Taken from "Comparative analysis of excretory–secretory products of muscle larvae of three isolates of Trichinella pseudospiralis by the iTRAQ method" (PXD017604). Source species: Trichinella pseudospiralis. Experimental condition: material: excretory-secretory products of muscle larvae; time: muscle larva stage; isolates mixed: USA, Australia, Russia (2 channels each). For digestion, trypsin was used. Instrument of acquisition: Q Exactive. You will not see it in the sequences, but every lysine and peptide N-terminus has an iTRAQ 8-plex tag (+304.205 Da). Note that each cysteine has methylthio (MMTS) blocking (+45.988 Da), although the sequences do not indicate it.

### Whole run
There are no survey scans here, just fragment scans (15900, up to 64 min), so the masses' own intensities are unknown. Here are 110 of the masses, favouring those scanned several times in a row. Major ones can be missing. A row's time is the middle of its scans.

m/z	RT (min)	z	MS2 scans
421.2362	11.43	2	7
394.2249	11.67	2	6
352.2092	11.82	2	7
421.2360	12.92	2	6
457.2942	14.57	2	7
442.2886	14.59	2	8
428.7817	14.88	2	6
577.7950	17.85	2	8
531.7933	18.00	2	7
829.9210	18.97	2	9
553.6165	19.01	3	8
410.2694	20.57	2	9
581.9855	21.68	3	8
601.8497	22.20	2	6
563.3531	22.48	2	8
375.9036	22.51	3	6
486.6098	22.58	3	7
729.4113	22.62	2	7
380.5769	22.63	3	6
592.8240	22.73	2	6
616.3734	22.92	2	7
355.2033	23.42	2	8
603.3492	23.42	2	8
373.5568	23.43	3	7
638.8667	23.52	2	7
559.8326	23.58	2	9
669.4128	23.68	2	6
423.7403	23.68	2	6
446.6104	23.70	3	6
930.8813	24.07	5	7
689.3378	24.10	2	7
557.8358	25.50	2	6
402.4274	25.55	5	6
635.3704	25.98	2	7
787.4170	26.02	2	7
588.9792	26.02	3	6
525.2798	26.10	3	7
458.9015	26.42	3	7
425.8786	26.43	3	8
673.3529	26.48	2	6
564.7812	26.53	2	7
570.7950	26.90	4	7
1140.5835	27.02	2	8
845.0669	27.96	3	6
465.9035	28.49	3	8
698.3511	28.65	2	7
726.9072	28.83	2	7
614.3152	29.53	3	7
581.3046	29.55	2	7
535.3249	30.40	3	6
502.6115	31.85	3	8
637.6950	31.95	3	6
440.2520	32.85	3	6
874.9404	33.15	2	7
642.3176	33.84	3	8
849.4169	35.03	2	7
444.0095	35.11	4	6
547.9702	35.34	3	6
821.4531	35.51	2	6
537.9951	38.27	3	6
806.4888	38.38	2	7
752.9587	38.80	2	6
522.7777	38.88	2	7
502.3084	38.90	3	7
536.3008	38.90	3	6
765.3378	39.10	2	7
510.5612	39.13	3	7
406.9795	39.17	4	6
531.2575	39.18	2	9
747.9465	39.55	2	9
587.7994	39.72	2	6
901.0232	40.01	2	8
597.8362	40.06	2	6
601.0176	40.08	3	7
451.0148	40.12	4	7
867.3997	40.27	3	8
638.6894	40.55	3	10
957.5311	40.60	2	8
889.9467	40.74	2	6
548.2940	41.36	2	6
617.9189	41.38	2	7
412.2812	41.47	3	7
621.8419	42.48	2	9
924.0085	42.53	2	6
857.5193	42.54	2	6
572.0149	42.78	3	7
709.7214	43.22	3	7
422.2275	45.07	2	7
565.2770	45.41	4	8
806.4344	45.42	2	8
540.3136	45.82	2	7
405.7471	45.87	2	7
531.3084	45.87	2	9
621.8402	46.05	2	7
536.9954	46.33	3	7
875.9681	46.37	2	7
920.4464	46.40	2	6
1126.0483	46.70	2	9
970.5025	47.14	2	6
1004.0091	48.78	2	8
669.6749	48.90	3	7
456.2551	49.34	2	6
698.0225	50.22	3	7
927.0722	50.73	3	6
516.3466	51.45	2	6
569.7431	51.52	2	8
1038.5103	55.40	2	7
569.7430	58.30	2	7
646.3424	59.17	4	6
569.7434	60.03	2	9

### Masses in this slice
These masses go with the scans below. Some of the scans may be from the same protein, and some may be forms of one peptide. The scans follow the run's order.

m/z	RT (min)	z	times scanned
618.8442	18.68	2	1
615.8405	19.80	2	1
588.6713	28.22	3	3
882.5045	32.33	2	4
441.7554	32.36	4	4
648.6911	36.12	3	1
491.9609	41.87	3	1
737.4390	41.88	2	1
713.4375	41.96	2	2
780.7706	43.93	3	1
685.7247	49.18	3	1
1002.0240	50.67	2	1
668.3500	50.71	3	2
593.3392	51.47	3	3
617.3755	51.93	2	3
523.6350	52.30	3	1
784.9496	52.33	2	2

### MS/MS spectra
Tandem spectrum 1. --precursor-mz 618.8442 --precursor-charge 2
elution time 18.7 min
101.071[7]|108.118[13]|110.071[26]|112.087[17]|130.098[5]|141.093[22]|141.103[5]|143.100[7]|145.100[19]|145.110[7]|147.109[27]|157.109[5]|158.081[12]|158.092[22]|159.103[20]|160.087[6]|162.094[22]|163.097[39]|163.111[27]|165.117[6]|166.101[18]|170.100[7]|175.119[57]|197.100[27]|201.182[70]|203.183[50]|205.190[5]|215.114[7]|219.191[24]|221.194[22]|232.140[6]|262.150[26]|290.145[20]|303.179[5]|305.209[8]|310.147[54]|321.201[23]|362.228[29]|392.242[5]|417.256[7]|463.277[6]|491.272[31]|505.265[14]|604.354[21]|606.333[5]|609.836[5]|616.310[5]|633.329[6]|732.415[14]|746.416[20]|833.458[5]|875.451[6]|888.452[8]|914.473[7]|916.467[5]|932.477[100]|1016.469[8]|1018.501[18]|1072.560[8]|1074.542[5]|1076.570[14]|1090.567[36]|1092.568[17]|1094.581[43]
Peaks accounted for:
m/z 175.12: y1+ +R
m/z 232.14: y2+ +G
m/z 303.18: y3+ +A
m/z 505.27: y5+ +TT
m/z 633.33: y6+ +Q
m/z 746.42: y7+ +L
m/z 875.45: y8+ +E
m/z 362.23: b1+ +G
m/z 491.27: b2+ +E
m/z 604.35: b3+ +L
m/z 732.42: b4+ +Q
m/z 833.46: b5+ +T
m/z 157.11: y1-H2O+
m/z 158.09: y1-NH3+
m/z 215.11: y2-NH3+
m/z 616.31: y6-NH3+
m/z 463.28: a2+
m/z 609.84: parent-H2O++
m/z 101.07: imm Q
m/z 112.09: imm R-NH3
m/z 305.21: whole tag
Candidate: GELQTTAGR
Probability correct: 99%

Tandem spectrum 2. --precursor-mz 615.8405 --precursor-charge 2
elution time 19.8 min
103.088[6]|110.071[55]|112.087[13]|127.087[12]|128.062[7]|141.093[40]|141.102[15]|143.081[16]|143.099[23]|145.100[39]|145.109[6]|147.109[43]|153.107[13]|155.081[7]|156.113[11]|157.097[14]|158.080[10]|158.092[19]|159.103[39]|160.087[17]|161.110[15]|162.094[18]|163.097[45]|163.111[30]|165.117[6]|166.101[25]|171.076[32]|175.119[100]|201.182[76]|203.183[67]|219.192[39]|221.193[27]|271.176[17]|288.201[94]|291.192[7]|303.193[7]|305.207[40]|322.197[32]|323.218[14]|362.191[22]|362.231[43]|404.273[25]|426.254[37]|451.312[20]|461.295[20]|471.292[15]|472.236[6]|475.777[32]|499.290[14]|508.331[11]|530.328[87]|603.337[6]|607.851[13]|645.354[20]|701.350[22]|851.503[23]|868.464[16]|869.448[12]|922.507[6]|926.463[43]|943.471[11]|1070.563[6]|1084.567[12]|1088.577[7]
Peaks accounted for:
m/z 175.12: y1+ +R
m/z 288.20: y2+ +I
m/z 530.33: y4+ +LE
m/z 645.35: y5+ +N[Deamidated]
m/z 869.45: y7+ +HS
m/z 362.23: b1+ +G
m/z 499.29: b2+ +H
m/z 701.35: b4+ +SN[Deamidated]
m/z 943.47: b6+ +LE
m/z 472.24: b6++
m/z 158.09: y1-NH3+
m/z 271.18: y2-NH3+
m/z 926.46: b6-NH3+
m/z 471.29: a2+
m/z 110.07: imm H
m/z 112.09: imm R-NH3
Candidate: GHSN[Deamidated]LEIR
Probability correct: 99%
Source protein: Secreted protein (T4C_6079, A0A0V1K6G5)

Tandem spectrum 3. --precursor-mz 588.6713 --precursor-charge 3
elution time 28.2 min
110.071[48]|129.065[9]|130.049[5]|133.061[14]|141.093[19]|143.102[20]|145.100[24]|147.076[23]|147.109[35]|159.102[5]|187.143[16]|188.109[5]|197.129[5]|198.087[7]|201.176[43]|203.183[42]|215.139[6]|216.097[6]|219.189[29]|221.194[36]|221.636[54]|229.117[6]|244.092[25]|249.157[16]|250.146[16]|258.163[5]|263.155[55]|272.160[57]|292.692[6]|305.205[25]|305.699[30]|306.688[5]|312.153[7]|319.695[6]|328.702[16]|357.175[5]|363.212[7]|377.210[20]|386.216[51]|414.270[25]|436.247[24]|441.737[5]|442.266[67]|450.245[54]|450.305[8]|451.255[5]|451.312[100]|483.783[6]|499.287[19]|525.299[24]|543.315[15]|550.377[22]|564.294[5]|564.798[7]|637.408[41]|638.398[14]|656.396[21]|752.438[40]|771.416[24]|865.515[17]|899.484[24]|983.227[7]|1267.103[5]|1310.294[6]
Peaks accounted for:
m/z 451.31: y1+ +K
m/z 550.38: y2+ +V
m/z 637.41: y3+ +S
m/z 752.44: y4+ +D
m/z 865.52: y5+ +I
m/z 442.27: b1+ +H
m/z 221.64: b1++
m/z 543.32: b2+ +T
m/z 272.16: b2++
m/z 656.40: b3+ +L
m/z 328.70: b3++
m/z 771.42: b4+ +N[Deamidated]
m/z 386.22: b4++
m/z 899.48: b5+ +Q
m/z 450.25: b5++
m/z 564.29: b7++ +ID
m/z 525.30: b2-H2O+
m/z 263.16: b2-H2O++
m/z 638.40: b3-H2O+
m/z 319.70: b3-H2O++
m/z 377.21: b4-H2O++
m/z 441.74: b5-NH3++
m/z 414.27: a1+
m/z 229.12: internal-LN[Deamidated]
m/z 357.18: internal-LN[Deamidated]Q
m/z 110.07: imm H
m/z 564.80: b7++ isotope
Candidate: HTLN[Deamidated]QIDSVK
Probability correct: 99%
Source protein: Alpha-2-HS-glycoprotein (AHSG, P12763, Bos taurus), a common contaminant

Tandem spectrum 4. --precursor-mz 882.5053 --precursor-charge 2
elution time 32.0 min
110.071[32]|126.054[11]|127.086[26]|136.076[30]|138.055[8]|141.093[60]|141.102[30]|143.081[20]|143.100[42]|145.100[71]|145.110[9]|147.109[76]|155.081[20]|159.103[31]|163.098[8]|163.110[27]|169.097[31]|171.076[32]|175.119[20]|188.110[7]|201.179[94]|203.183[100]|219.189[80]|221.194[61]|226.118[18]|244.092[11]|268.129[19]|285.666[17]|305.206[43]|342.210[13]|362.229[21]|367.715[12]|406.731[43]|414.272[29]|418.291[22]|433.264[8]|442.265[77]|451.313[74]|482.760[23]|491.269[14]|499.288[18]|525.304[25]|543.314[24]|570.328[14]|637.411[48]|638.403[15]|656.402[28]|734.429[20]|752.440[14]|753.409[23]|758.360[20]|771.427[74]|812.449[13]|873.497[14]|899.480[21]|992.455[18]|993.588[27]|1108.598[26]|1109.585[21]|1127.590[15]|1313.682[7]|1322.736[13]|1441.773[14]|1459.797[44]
The same neutral mass as scan 3, at another charge, but 4 min later. Recurring here: scan 3's b1+, b2+, b3+, b4+, b5+, y1+, y3+ and y4+.
Peaks accounted for:
m/z 451.31: y1+ +K
m/z 637.41: y3+ +SV
m/z 752.44: y4+ +D
m/z 433.26: y5++ +I
m/z 993.59: y6+ +Q
m/z 1108.60: y7+ +N[Deamidated]
m/z 1322.74: y9+ +TL
m/z 442.27: b1+ +H
m/z 543.31: b2+ +T
m/z 656.40: b3+ +L
m/z 771.43: b4+ +N[Deamidated]
m/z 899.48: b5+ +Q
m/z 1127.59: b7+ +ID
m/z 1313.68: b9+ +SV
m/z 734.43: y4-H2O+
m/z 525.30: b2-H2O+
m/z 753.41: b4-H2O+
m/z 1109.59: b7-H2O+
m/z 414.27: a1+
m/z 873.50: parent-H2O++
m/z 110.07: imm H
Candidate: HTLN[Deamidated]QIDSVK
Probability correct: 99%
Source protein: Alpha-2-HS-glycoprotein (AHSG, P12763, Bos taurus), a common contaminant

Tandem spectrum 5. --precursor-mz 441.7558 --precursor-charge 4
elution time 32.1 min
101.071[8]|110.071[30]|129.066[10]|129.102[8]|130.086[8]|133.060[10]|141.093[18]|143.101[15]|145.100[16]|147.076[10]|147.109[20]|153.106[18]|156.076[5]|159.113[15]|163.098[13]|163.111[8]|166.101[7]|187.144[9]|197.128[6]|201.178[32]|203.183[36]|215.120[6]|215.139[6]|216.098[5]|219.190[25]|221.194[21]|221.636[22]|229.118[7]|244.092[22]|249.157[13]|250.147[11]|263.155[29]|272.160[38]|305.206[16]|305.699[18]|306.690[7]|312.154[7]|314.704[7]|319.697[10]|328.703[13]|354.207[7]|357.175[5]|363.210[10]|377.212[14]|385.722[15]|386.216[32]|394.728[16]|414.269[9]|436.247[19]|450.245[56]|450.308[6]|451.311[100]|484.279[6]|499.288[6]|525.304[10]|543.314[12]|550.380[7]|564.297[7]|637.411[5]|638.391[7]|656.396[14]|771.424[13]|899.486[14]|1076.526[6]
The same neutral mass as scan 4, in a different charge state and at about the same time. Shared peaks include scan 4's b2+, b3+, b4+, b5+, y1+ and y3+.
Peaks accounted for:
m/z 451.31: y1+ +K
m/z 550.38: y2+ +V
m/z 637.41: y3+ +S
m/z 221.64: b1++ +H
m/z 543.31: b2+ +T
m/z 272.16: b2++
m/z 656.40: b3+ +L
m/z 328.70: b3++
m/z 771.42: b4+ +N[Deamidated]
m/z 386.22: b4++
m/z 899.49: b5+ +Q
m/z 450.25: b5++
m/z 564.30: b7++ +ID
m/z 525.30: b2-H2O+
m/z 263.16: b2-H2O++
m/z 638.39: b3-H2O+
m/z 319.70: b3-H2O++
m/z 377.21: b4-H2O++
m/z 414.27: a1+
m/z 187.14: internal-TL-CO
m/z 197.13: internal-TL-H2O
m/z 215.14: internal-TL
m/z 229.12: internal-LN[Deamidated]
m/z 244.09: internal-N[Deamidated]Q
m/z 357.18: internal-LN[Deamidated]Q
m/z 101.07: imm Q
m/z 110.07: imm H
Candidate: HTLN[Deamidated]QIDSVK
Probability correct: 95%
Source protein: Alpha-2-HS-glycoprotein (AHSG, P12763, Bos taurus), a common contaminant

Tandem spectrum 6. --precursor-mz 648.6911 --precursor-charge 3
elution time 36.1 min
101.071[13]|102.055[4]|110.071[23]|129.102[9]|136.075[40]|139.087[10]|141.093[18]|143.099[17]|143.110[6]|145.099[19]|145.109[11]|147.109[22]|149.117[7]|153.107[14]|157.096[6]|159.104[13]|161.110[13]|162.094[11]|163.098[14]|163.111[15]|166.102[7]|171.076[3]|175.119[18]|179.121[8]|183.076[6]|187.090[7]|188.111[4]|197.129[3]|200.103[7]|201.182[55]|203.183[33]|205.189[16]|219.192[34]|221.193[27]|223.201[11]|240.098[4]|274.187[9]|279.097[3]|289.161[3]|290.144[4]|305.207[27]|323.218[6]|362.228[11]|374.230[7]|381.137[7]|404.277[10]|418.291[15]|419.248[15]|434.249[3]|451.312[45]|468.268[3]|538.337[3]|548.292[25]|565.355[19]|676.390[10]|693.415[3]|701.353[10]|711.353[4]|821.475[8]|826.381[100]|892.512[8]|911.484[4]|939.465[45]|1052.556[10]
Peaks accounted for:
m/z 451.31: y1+ +K
m/z 565.36: y2+ +N
m/z 693.42: y3+ +Q
m/z 821.48: y4+ +Q
m/z 892.51: y5+ +A
m/z 419.25: b1+ +N
m/z 548.29: b2+ +E
m/z 711.35: b3+ +Y
m/z 826.38: b4+ +D
m/z 939.47: b5+ +I
m/z 1052.56: b6+ +I
m/z 676.39: y3-NH3+
m/z 101.07: imm Q
m/z 102.06: imm E
m/z 136.08: imm Y
Candidate: NEYDIIAQQNK
Probability correct: 99%
Source protein: Intermediate filament protein B (T4A_2452, A0A0V1E950)

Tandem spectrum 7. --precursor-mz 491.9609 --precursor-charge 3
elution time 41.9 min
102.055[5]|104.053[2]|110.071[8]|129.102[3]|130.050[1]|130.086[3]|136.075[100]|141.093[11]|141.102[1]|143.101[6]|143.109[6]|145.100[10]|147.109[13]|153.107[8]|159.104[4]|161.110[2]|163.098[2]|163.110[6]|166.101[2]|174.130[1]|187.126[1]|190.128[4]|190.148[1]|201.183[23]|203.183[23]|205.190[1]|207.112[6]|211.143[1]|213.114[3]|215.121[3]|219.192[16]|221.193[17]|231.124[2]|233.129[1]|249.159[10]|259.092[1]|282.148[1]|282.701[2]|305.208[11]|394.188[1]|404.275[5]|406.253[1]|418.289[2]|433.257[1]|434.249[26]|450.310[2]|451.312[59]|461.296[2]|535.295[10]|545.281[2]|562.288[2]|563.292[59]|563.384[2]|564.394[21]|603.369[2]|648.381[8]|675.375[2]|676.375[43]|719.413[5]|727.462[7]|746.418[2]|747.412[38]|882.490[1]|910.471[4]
Peaks accounted for:
m/z 451.31: y1+ +K
m/z 564.39: y2+ +L
m/z 282.70: y2++
m/z 727.46: y3+ +Y
m/z 434.25: b1+ +E
m/z 563.29: b2+ +E
m/z 676.38: b3+ +L
m/z 747.41: b4+ +A
m/z 910.47: b5+ +Y
m/z 545.28: b2-H2O+
m/z 406.25: a1+
m/z 535.30: a2+
m/z 648.38: a3+
m/z 719.41: a4+
m/z 102.06: imm E
m/z 136.08: imm Y
m/z 305.21: whole tag
Candidate: EELAYLK
Probability correct: 99%
Source protein: Keratin, type I cytoskeletal 10 (KRT10, P13645, Homo sapiens) (or a close relative), a common contaminant

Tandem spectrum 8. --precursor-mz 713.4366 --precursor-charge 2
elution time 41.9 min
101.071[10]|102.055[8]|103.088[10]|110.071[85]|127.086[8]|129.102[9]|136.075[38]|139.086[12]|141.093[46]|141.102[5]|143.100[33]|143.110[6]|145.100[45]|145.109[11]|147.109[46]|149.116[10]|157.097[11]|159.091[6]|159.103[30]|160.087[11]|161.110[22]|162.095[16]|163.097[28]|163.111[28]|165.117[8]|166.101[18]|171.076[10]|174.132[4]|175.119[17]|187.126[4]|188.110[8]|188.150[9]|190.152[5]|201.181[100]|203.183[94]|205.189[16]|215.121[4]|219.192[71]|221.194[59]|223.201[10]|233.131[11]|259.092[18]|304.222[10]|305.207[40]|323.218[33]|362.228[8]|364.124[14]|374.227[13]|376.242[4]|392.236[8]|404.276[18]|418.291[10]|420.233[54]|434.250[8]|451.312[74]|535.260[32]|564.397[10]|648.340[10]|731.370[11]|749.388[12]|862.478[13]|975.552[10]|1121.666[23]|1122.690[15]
Peaks accounted for:
m/z 451.31: y1+ +K
m/z 564.40: y2+ +I
m/z 420.23: b1+ +D
m/z 648.34: b3+ +LD
m/z 749.39: b4+ +T
m/z 862.48: b5+ +L
m/z 975.55: b6+ +I
m/z 731.37: b4-H2O+
m/z 392.24: a1+
m/z 305.21: whole tag
Candidate: DLDTLIK
Probability correct: 90%
Source protein: Uncharacterized protein (T4D_5003, A0A0V1F5R6)

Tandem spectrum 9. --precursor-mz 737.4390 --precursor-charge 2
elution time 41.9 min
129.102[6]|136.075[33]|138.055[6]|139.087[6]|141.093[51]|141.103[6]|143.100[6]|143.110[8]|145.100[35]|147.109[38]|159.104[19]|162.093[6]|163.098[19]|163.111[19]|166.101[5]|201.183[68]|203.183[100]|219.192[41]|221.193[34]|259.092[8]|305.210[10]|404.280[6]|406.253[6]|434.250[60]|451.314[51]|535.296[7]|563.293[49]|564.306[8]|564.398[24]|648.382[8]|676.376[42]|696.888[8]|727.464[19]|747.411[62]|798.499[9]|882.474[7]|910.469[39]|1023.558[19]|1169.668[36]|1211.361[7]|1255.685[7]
The same neutral mass as scan 7, at another charge and at about the same time. Recurring here: that scan's b1+, b2+, b3+, b4+, b5+, y1+, y2+ and y3+.
Peaks accounted for:
m/z 451.31: y1+ +K
m/z 564.40: y2+ +L
m/z 727.46: y3+ +Y
m/z 798.50: y4+ +A
m/z 434.25: b1+ +E
m/z 563.29: b2+ +E
m/z 676.38: b3+ +L
m/z 747.41: b4+ +A
m/z 910.47: b5+ +Y
m/z 1023.56: b6+ +L
m/z 406.25: a1+
m/z 535.30: a2+
m/z 648.38: a3+
m/z 882.47: a5+
m/z 136.08: imm Y
m/z 305.21: whole tag
Candidate: EELAYLK
Probability correct: 99%
Source protein: Keratin, type I cytoskeletal 10 (KRT10, P13645, Homo sapiens) (or a close relative), a common contaminant

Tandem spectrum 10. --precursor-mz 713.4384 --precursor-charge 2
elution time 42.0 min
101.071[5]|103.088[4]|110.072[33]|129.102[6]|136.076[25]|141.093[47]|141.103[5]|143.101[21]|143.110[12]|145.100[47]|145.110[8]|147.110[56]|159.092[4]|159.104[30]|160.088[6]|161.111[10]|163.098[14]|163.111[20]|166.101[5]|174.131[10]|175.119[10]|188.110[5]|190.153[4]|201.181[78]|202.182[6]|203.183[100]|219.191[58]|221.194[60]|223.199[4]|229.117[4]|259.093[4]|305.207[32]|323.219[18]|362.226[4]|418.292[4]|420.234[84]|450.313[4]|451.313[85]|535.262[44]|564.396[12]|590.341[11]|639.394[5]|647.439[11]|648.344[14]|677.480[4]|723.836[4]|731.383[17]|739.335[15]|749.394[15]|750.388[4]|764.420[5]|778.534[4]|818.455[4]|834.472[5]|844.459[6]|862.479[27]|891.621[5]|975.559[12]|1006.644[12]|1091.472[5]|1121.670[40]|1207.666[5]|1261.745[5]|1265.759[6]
The same precursor as scan 8 and at about the same time. Shared peaks include that scan's b1+, b3+, b4+, b5+, b6+, y1+ and y2+.
Peaks accounted for:
m/z 451.31: y1+ +K
m/z 564.40: y2+ +I
m/z 677.48: y3+ +L
m/z 778.53: y4+ +T
m/z 1006.64: y6+ +LD
m/z 420.23: b1+ +D
m/z 648.34: b3+ +LD
m/z 749.39: b4+ +T
m/z 862.48: b5+ +L
m/z 975.56: b6+ +I
m/z 731.38: b4-H2O+
m/z 844.46: b5-H2O+
Candidate: DLDTLIK
Probability correct: 60%
Close rivals: DDLTLIK - 30%
Source protein: Uncharacterized protein (T4D_5003, A0A0V1F5R6), if the peptide is right

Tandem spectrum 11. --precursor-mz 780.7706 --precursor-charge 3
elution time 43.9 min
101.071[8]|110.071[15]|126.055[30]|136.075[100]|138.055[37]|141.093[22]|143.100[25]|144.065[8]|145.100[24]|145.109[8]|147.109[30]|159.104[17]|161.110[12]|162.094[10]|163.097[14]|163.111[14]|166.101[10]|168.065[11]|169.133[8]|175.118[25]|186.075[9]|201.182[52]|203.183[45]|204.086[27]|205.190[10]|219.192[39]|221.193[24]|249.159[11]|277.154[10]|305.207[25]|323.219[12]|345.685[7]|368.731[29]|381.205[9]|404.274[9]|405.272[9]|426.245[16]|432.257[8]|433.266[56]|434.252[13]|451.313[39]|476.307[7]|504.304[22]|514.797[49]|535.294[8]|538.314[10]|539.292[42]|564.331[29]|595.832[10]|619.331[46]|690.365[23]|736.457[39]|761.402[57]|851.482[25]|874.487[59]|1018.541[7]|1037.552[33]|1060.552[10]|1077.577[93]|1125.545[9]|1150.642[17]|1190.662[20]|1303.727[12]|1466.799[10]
Peaks accounted for:
m/z 175.12: y1+ +R
m/z 736.46: y3+ +KE
m/z 368.73: y3++
m/z 851.48: y4+ +N[Deamidated]
m/z 426.25: y4++
m/z 1077.58: y6+ +PE
m/z 539.29: y6++
m/z 1190.66: y7+ +L
m/z 595.83: y7++
m/z 1303.73: y8+ +L
m/z 1466.80: y9+ +Y
m/z 433.27: b1+ +Q
m/z 504.30: b2+ +A
m/z 619.33: b3+ +N[Deamidated]
m/z 690.37: b4+ +A
m/z 761.40: b5+ +A
m/z 874.49: b6+ +I
m/z 1037.55: b7+ +Y
m/z 1150.64: b8+ +L
m/z 1060.55: y6-NH3+
m/z 405.27: a1+
m/z 476.31: a2+
m/z 249.16: internal-IY-CO
m/z 277.15: internal-IY
m/z 101.07: imm Q
m/z 136.08: imm Y
Candidate: QAN[Deamidated]AAIYLLPEN[Deamidated]KER
Probability correct: 99%
Source protein: Protein HIRA (HIRA, A0A0V1F627)

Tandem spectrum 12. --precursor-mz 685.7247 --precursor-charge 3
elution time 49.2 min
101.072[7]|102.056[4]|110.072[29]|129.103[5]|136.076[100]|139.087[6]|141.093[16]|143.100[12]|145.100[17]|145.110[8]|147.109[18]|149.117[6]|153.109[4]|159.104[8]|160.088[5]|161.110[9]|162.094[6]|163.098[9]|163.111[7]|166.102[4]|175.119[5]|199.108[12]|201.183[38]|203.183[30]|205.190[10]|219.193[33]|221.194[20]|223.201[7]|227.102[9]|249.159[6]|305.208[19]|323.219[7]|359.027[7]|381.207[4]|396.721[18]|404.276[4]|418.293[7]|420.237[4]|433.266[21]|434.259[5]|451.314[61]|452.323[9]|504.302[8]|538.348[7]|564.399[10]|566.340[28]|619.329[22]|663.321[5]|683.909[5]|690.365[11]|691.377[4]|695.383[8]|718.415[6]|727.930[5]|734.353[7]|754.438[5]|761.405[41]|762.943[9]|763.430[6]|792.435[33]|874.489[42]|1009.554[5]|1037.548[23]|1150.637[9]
Compared with scan 11, the neutral mass is about 285.14 Da lighter. Recurring here: that scan's b1+, b2+, b3+, b4+, b5+, b6+, b7+ and b8+. Shifted by that mass, divided by the ion's charge: that scan's y3+ to 451.31 (y1+ here), y4+ to 566.34 (y2+ here), y6+ to 792.44 (y4+ here), y6++ to 396.72 (y4++ here).
Peaks accounted for:
m/z 451.31: y1+ +K
m/z 566.34: y2+ +N[Deamidated]
m/z 695.38: y3+ +E
m/z 792.44: y4+ +P
m/z 396.72: y4++
m/z 433.27: b1+ +Q
m/z 504.30: b2+ +A
m/z 619.33: b3+ +N[Deamidated]
m/z 690.37: b4+ +A
m/z 761.41: b5+ +A
m/z 874.49: b6+ +I
m/z 1037.55: b7+ +Y
m/z 1150.64: b8+ +L
m/z 1009.55: a7+
m/z 199.11: internal-PE-CO
m/z 227.10: internal-PE
m/z 101.07: imm Q
m/z 102.06: imm E
m/z 136.08: imm Y
m/z 305.21: whole tag
Candidate: QAN[Deamidated]AAIYLLPEN[Deamidated]K
Probability correct: 99%
Source protein: Protein HIRA (HIRA, A0A0V1F627)

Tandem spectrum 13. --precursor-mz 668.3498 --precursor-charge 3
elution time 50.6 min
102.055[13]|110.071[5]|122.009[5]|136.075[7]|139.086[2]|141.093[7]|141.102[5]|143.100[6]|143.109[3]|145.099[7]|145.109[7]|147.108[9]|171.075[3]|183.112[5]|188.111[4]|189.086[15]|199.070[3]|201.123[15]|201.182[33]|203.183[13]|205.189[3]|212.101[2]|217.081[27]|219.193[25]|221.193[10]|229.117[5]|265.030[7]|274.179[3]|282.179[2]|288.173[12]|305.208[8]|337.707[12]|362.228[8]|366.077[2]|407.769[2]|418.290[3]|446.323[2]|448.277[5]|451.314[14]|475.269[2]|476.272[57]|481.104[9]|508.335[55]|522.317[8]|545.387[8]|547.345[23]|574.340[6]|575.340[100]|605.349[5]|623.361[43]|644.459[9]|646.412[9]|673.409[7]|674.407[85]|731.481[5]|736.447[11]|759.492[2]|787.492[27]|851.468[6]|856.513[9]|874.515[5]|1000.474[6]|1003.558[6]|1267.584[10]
Peaks accounted for:
m/z 451.31: y1+ +K
m/z 508.34: y2+ +G
m/z 623.36: y3+ +D
m/z 736.45: y4+ +L
m/z 851.47: y5+ +D
m/z 1000.47: y6+ +C
m/z 362.23: b1+ +G
m/z 476.27: b2+ +N
m/z 575.34: b3+ +V
m/z 674.41: b4+ +V
m/z 787.49: b5+ +I
m/z 874.52: b6+ +S
m/z 1003.56: b7+ +E
m/z 1267.58: b9+ +CD
m/z 605.35: y3-H2O+
m/z 856.51: b6-H2O+
m/z 448.28: a2+
m/z 547.35: a3+
m/z 646.41: a4+
m/z 759.49: a5+
m/z 183.11: internal-IS-H2O
m/z 189.09: internal-SE-CO
m/z 199.07: internal-SE-H2O
m/z 201.12: internal-IS
m/z 217.08: internal-SE
m/z 229.12: internal-DL
m/z 265.03: internal-CD
m/z 366.08: internal-SEC
m/z 481.10: internal-SECD
m/z 102.06: imm E
m/z 305.21: whole tag
Candidate: GNVVISECDLDGK
Probability correct: 99%
Source protein: Intermediate filament protein B (T4A_2452, A0A0V1E950)

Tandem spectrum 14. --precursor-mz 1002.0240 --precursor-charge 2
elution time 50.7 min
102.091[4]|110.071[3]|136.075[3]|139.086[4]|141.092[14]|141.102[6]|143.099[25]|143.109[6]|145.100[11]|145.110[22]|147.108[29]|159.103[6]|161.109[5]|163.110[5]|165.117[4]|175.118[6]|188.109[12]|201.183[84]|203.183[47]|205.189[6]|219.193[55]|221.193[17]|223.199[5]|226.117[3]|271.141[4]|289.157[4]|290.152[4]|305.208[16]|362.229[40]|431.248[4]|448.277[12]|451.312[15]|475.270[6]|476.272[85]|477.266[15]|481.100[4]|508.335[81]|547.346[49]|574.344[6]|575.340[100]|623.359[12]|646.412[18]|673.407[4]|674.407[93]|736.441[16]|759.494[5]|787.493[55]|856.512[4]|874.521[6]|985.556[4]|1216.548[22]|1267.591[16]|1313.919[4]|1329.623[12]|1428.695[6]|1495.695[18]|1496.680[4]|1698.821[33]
Same neutral mass as scan 13, in a different charge state and at about the same time. Recurring here: scan 13's b4+, b5+, b6+, b9+, y1+, y2+, y3+ and y4+.
Peaks accounted for:
m/z 451.31: y1+ +K
m/z 508.34: y2+ +G
m/z 623.36: y3+ +D
m/z 736.44: y4+ +L
m/z 1216.55: y8+
m/z 1329.62: y9+ +I
m/z 1428.70: y10+ +V
m/z 362.23: b1+ +G
m/z 476.27: b2+ +N
m/z 575.34: b3+ +V
m/z 674.41: b4+ +V
m/z 787.49: b5+ +I
m/z 874.52: b6+ +S
m/z 1267.59: b9+ +ECD
m/z 1495.70: b11+ +LD
m/z 856.51: b6-H2O+
m/z 985.56: b7-H2O+
m/z 448.28: a2+
m/z 547.35: a3+
m/z 646.41: a4+
m/z 759.49: a5+
m/z 481.10: internal-SECD
m/z 305.21: whole tag
Candidate: GNVVISECDLDGK
Probability correct: 99%
Source protein: Intermediate filament protein B (T4A_2452, A0A0V1E950)

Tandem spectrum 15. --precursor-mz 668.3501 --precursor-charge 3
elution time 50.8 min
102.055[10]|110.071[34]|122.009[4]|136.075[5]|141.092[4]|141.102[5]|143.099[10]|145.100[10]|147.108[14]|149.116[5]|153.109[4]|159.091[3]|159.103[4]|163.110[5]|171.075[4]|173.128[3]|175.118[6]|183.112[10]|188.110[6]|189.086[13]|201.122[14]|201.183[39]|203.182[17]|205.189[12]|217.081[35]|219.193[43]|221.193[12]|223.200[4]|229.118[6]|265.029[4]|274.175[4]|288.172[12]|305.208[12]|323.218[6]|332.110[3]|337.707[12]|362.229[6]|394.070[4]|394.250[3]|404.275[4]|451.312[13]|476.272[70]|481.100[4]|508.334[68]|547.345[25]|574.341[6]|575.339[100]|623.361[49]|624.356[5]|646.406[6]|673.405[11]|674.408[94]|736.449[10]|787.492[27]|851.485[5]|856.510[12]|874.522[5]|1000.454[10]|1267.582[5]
Same precursor as scan 13 and at about the same time. The peaks in common include that scan's b5+, b6+, b9+, y1+, y2+, y3+, y4+ and y6+.
Peaks accounted for:
m/z 451.31: y1+ +K
m/z 508.33: y2+ +G
m/z 623.36: y3+ +D
m/z 736.45: y4+ +L
m/z 1000.45: y6+ +CD
m/z 362.23: b1+ +G
m/z 476.27: b2+ +N
m/z 575.34: b3+ +V
m/z 674.41: b4+ +V
m/z 787.49: b5+ +I
m/z 874.52: b6+ +S
m/z 1267.58: b9+ +ECD
m/z 856.51: b6-H2O+
m/z 547.35: a3+
m/z 173.13: internal-IS-CO
m/z 183.11: internal-IS-H2O
m/z 189.09: internal-SE-CO
m/z 201.12: internal-IS
m/z 217.08: internal-SE
m/z 229.12: internal-DL
m/z 265.03: internal-CD
m/z 394.07: internal-ECD
m/z 481.10: internal-SECD
m/z 102.06: imm E
m/z 305.21: whole tag
Candidate: GNVVISECDLDGK
Probability correct: 99%
Source protein: Intermediate filament protein B (T4A_2452, A0A0V1E950)

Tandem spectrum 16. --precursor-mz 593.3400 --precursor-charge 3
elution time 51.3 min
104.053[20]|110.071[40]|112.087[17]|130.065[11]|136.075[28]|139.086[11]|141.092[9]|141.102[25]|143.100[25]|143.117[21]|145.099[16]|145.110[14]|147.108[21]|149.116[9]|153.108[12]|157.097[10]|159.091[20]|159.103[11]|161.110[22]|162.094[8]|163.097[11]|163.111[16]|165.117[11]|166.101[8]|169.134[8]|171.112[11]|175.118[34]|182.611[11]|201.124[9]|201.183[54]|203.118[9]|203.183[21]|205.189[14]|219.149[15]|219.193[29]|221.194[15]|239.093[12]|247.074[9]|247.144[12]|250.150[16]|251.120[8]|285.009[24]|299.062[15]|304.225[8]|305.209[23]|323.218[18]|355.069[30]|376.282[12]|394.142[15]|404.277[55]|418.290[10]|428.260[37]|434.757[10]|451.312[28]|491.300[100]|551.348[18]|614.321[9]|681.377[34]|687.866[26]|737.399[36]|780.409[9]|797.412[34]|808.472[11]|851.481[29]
Peaks accounted for:
m/z 175.12: y1+ +R
m/z 428.26: y4+ +PVG
m/z 434.76: y9++
m/z 491.30: y10++ +I
m/z 687.87: y13++ +FMD
m/z 404.28: b1+ +V
m/z 551.35: b2+ +F
m/z 797.41: b4+ +MD
m/z 681.38: y7-NH3+
m/z 851.48: y9-NH3+
m/z 376.28: a1+
m/z 394.14: internal-FMD
m/z 104.05: imm M
m/z 112.09: imm R-NH3
m/z 305.21: whole tag
Candidate: VFMDIGIGGRPVGR
Probability correct: 90%
Source protein: peptidylprolyl isomerase (PCKR1, A0A0V0XVP8)

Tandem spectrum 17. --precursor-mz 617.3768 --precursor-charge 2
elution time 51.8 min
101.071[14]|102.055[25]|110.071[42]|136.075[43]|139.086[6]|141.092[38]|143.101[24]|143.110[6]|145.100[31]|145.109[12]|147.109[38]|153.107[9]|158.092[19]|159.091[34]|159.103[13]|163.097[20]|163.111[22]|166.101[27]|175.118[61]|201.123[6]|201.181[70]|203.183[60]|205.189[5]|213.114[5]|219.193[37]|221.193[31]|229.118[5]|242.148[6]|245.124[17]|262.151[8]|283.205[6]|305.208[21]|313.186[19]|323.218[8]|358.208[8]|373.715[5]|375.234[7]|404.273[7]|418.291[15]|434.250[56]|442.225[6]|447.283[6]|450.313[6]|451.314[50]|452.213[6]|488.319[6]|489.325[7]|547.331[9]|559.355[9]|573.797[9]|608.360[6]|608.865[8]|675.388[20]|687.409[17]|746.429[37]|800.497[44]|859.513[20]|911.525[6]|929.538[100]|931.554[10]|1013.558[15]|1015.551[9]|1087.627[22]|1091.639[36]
Peaks accounted for:
m/z 175.12: y1+ +R
m/z 262.15: y2+ +S
m/z 375.23: y3+ +L
m/z 488.32: y4+ +L
m/z 559.36: y5+ +A
m/z 687.41: y6+ +Q
m/z 800.50: y7+ +L
m/z 434.25: b1+ +E
m/z 547.33: b2+ +L
m/z 675.39: b3+ +Q
m/z 746.43: b4+ +A
m/z 859.51: b5+ +L
m/z 158.09: y1-NH3+
m/z 245.12: y2-NH3+
m/z 358.21: y3-NH3+
m/z 608.36: parent-H2O++
m/z 608.87: parent-NH3++
m/z 313.19: internal-LQA
m/z 101.07: imm Q
m/z 102.06: imm E
Candidate: ELQALLSR
Probability correct: 99%
Source protein: Intermediate filament protein B (T4A_2452, A0A0V1E950)

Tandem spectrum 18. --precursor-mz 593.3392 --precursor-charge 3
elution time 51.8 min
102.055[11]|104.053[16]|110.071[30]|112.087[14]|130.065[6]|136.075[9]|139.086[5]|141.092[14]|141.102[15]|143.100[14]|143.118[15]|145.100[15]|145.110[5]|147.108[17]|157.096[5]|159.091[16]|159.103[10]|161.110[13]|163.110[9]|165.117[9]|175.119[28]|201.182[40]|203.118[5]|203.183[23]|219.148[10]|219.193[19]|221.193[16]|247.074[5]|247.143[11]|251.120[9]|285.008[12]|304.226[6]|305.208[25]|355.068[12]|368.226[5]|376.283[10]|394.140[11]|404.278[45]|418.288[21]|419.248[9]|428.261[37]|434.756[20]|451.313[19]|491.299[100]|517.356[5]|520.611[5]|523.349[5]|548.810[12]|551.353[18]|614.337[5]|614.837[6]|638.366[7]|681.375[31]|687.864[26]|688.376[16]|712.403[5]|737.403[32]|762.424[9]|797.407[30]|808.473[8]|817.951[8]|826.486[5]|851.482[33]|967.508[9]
The same precursor as scan 16 and at about the same time. Recurring here: that scan's b1+, b2+, b4+, y1+, y4+, y9++, y10++ and y13++.
Peaks accounted for:
m/z 175.12: y1+ +R
m/z 428.26: y4+ +PVG
m/z 434.76: y9++
m/z 491.30: y10++ +I
m/z 548.81: y11++ +D
m/z 614.34: y12++ +M
m/z 687.86: y13++ +F
m/z 404.28: b1+ +V
m/z 551.35: b2+ +F
m/z 797.41: b4+ +MD
m/z 967.51: b6+ +IG
m/z 681.38: y7-NH3+
m/z 851.48: y9-NH3+
m/z 376.28: a1+
m/z 523.35: a2+
m/z 157.10: internal-VG
m/z 247.07: internal-MD
m/z 394.14: internal-FMD
m/z 104.05: imm M
m/z 112.09: imm R-NH3
m/z 305.21: whole tag
m/z 614.84: y12++ isotope
Candidate: VFMDIGIGGRPVGR
Probability correct: 99%
Source protein: peptidylprolyl isomerase (PCKR1, A0A0V0XVP8)

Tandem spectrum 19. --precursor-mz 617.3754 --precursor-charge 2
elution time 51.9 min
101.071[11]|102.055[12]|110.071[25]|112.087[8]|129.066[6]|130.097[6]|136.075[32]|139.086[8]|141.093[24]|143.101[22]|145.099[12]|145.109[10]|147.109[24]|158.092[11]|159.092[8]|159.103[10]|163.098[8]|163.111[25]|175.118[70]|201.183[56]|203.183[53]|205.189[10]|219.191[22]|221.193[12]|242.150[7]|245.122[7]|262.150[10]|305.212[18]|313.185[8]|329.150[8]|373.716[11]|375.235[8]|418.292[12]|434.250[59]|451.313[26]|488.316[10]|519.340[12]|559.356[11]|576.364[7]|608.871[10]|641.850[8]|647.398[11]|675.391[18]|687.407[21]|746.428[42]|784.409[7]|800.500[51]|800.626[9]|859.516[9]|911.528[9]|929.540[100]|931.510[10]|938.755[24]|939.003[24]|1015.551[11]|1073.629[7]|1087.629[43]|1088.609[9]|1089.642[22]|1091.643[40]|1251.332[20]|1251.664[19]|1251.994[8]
The same precursor as scan 17 and at about the same time. Recurring here: that scan's b5+, y1+, y2+, y3+, y4+, y5+, y6+ and y7+.
Peaks accounted for:
m/z 175.12: y1+ +R
m/z 262.15: y2+ +S
m/z 375.24: y3+ +L
m/z 488.32: y4+ +L
m/z 559.36: y5+ +A
m/z 687.41: y6+ +Q
m/z 800.50: y7+ +L
m/z 434.25: b1+ +E
m/z 675.39: b3+ +LQ
m/z 746.43: b4+ +A
m/z 859.52: b5+ +L
m/z 158.09: y1-NH3+
m/z 245.12: y2-NH3+
m/z 519.34: a2+
m/z 647.40: a3+
m/z 608.87: parent-NH3++
m/z 313.19: internal-LQA
m/z 101.07: imm Q
m/z 102.06: imm E
m/z 112.09: imm R-NH3
m/z 305.21: whole tag
Candidate: ELQALLSR
Probability correct: 99%
Source protein: Intermediate filament protein B (T4A_2452, A0A0V1E950)

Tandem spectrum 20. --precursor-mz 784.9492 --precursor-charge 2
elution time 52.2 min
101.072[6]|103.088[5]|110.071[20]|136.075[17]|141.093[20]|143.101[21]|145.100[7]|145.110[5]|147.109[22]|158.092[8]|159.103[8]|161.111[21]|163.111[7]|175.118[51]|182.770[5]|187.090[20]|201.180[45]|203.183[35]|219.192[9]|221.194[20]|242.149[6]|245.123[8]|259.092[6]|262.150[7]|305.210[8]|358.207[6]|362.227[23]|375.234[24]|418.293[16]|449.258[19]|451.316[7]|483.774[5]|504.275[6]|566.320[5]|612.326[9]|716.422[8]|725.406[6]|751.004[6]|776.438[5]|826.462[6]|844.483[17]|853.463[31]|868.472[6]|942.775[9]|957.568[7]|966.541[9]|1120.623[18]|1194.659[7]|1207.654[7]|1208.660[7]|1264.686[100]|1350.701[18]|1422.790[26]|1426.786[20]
Peaks accounted for:
m/z 175.12: y1+ +R
m/z 262.15: y2+ +S
m/z 375.23: y3+ +I
m/z 504.28: y4+ +E
m/z 716.42: y6+ +LV
m/z 844.48: y7+ +Q
m/z 957.57: y8+ +L
m/z 1120.62: y9+ +Y
m/z 1207.65: y10+ +S
m/z 362.23: b1+ +G
m/z 449.26: b2+ +S
m/z 612.33: b3+ +Y
m/z 725.41: b4+ +L
m/z 853.46: b5+ +Q
m/z 966.54: b6+ +L
m/z 1194.66: b8+ +VE
m/z 158.09: y1-NH3+
m/z 245.12: y2-NH3+
m/z 358.21: y3-NH3+
m/z 826.46: y7-H2O+
m/z 776.44: parent-NH3++
m/z 101.07: imm Q
m/z 136.08: imm Y
m/z 305.21: whole tag
m/z 1208.66: y10+ isotope
Candidate: GSYLQLVEISR
Probability correct: 99%
Source protein: Alpha-2-HS-glycoprotein (AHSG, P12763, Bos taurus), a common contaminant

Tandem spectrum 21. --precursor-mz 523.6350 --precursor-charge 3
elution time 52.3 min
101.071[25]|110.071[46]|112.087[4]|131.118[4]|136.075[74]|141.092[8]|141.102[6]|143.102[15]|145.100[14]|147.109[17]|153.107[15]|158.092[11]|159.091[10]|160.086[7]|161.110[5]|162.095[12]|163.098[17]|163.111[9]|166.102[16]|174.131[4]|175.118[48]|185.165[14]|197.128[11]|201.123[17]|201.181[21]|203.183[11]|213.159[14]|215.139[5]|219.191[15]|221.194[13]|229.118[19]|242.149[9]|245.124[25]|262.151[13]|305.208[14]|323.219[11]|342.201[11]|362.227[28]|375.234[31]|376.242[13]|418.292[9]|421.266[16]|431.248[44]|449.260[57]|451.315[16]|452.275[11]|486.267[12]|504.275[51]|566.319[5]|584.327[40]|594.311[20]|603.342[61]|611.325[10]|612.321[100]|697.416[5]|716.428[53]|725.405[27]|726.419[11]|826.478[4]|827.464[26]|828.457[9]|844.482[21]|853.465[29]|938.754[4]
Same neutral mass as scan 20, in a different charge state and at about the same time. The peaks in common include that scan's b4+, b5+, y1+, y2+, y3+, y4+, y6+ and y7+.
Peaks accounted for:
m/z 175.12: y1+ +R
m/z 262.15: y2+ +S
m/z 375.23: y3+ +I
m/z 504.28: y4+ +E
m/z 603.34: y5+ +V
m/z 716.43: y6+ +L
m/z 844.48: y7+ +Q
m/z 362.23: b1+ +G
m/z 449.26: b2+ +S
m/z 612.32: b3+ +Y
m/z 725.41: b4+ +L
m/z 853.47: b5+ +Q
m/z 158.09: y1-NH3+
m/z 245.12: y2-NH3+
m/z 486.27: y4-H2O+
m/z 826.48: y7-H2O+
m/z 827.46: y7-NH3+
m/z 431.25: b2-H2O+
m/z 594.31: b3-H2O+
m/z 421.27: a2+
m/z 584.33: a3+
m/z 697.42: a4+
m/z 185.17: internal-LV-CO
m/z 201.12: internal-IS
m/z 213.16: internal-LV
m/z 229.12: internal-VE
m/z 242.15: internal-LQ
m/z 342.20: internal-LVE
m/z 101.07: imm Q
m/z 112.09: imm R-NH3
m/z 136.08: imm Y
m/z 305.21: whole tag
Candidate: GSYLQLVEISR
Probability correct: 99%
Source protein: Alpha-2-HS-glycoprotein (AHSG, P12763, Bos taurus), a common contaminant

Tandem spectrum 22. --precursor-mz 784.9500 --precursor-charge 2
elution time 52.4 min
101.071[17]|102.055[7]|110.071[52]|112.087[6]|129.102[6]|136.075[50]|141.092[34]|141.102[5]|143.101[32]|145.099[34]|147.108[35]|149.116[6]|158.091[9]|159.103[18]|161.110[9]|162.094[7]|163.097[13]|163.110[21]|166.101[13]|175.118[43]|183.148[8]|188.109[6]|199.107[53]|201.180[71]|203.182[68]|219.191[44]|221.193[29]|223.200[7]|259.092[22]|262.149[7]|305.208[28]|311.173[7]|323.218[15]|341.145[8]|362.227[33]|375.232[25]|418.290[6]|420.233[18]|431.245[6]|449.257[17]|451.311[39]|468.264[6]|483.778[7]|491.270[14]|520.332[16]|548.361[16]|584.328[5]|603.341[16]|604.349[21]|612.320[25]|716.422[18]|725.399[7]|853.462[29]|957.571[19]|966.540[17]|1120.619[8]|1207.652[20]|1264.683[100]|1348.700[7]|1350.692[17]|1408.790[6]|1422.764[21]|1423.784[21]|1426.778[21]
The same precursor as scan 20 and at about the same time. The peaks in common include scan 20's b6+, y1+, y2+, y3+, y6+, y8+, y9+ and y10+.
Peaks accounted for:
m/z 175.12: y1+ +R
m/z 262.15: y2+ +S
m/z 375.23: y3+ +I
m/z 603.34: y5+ +VE
m/z 716.42: y6+ +L
m/z 957.57: y8+ +LQ
m/z 1120.62: y9+ +Y
m/z 1207.65: y10+ +S
m/z 362.23: b1+ +G
m/z 449.26: b2+ +S
m/z 612.32: b3+ +Y
m/z 725.40: b4+ +L
m/z 853.46: b5+ +Q
m/z 966.54: b6+ +L
m/z 158.09: y1-NH3+
m/z 431.25: b2-H2O+
m/z 584.33: a3+
m/z 101.07: imm Q
m/z 102.06: imm E
m/z 112.09: imm R-NH3
m/z 136.08: imm Y
m/z 305.21: whole tag
Candidate: GSYLQLVEISR
Probability correct: 99%
Source protein: Alpha-2-HS-glycoprotein (AHSG, P12763, Bos taurus), a common contaminant

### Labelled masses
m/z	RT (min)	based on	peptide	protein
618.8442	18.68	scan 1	GELQTTAGR	-
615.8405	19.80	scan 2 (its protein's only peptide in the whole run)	GHSN[Deamidated]LEIR	Secreted protein (A0A0V1K6G5) (rests on one peptide)
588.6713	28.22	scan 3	HTLN[Deamidated]QIDSVK	AHSG of Bos taurus, a contaminant
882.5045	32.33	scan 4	HTLN[Deamidated]QIDSVK	AHSG of Bos taurus, a contaminant
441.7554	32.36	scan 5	HTLN[Deamidated]QIDSVK	AHSG of Bos taurus, a contaminant
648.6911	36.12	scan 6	NEYDIIAQQNK	Intermediate filament protein B (A0A0V1E950)
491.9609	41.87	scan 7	EELAYLK	KRT10 of Homo sapiens (or a close relative), a contaminant
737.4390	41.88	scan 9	EELAYLK	KRT10 of Homo sapiens (or a close relative), a contaminant
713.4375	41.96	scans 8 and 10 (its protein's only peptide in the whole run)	DLDTLIK	Uncharacterized protein (A0A0V1F5R6) (rests on one peptide)
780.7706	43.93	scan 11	QAN[Deamidated]AAIYLLPEN[Deamidated]KER	HIRA
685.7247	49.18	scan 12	QAN[Deamidated]AAIYLLPEN[Deamidated]K	HIRA
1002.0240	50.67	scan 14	GNVVISECDLDGK	Intermediate filament protein B (A0A0V1E950)
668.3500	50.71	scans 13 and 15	GNVVISECDLDGK	Intermediate filament protein B (A0A0V1E950)
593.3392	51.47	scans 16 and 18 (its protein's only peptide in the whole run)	VFMDIGIGGRPVGR	PCKR1 (rests on one peptide)
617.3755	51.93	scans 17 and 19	ELQALLSR	Intermediate filament protein B (A0A0V1E950)
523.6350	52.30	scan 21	GSYLQLVEISR	AHSG of Bos taurus, a contaminant
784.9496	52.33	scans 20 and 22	GSYLQLVEISR	AHSG of Bos taurus, a contaminant

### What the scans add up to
- Scans 3, 4, 5, 20, 21 and 22: 2 peptides of Alpha-2-HS-glycoprotein (AHSG, P12763, Bos taurus), a common contaminant. These scans cover residues 58-67 and 177-187 of its 359 residues.
- Scans 6, 13, 14, 15, 17 and 19: 3 peptides of Intermediate filament protein B (T4A_2452, A0A0V1E950). These scans cover residues 266-273, 295-305 and 475-487 of its 587 residues.
- Scans 11 and 12: 2 peptides of Protein HIRA (HIRA, A0A0V1F627). These scans cover residues 1043-1057 of its 1197 residues.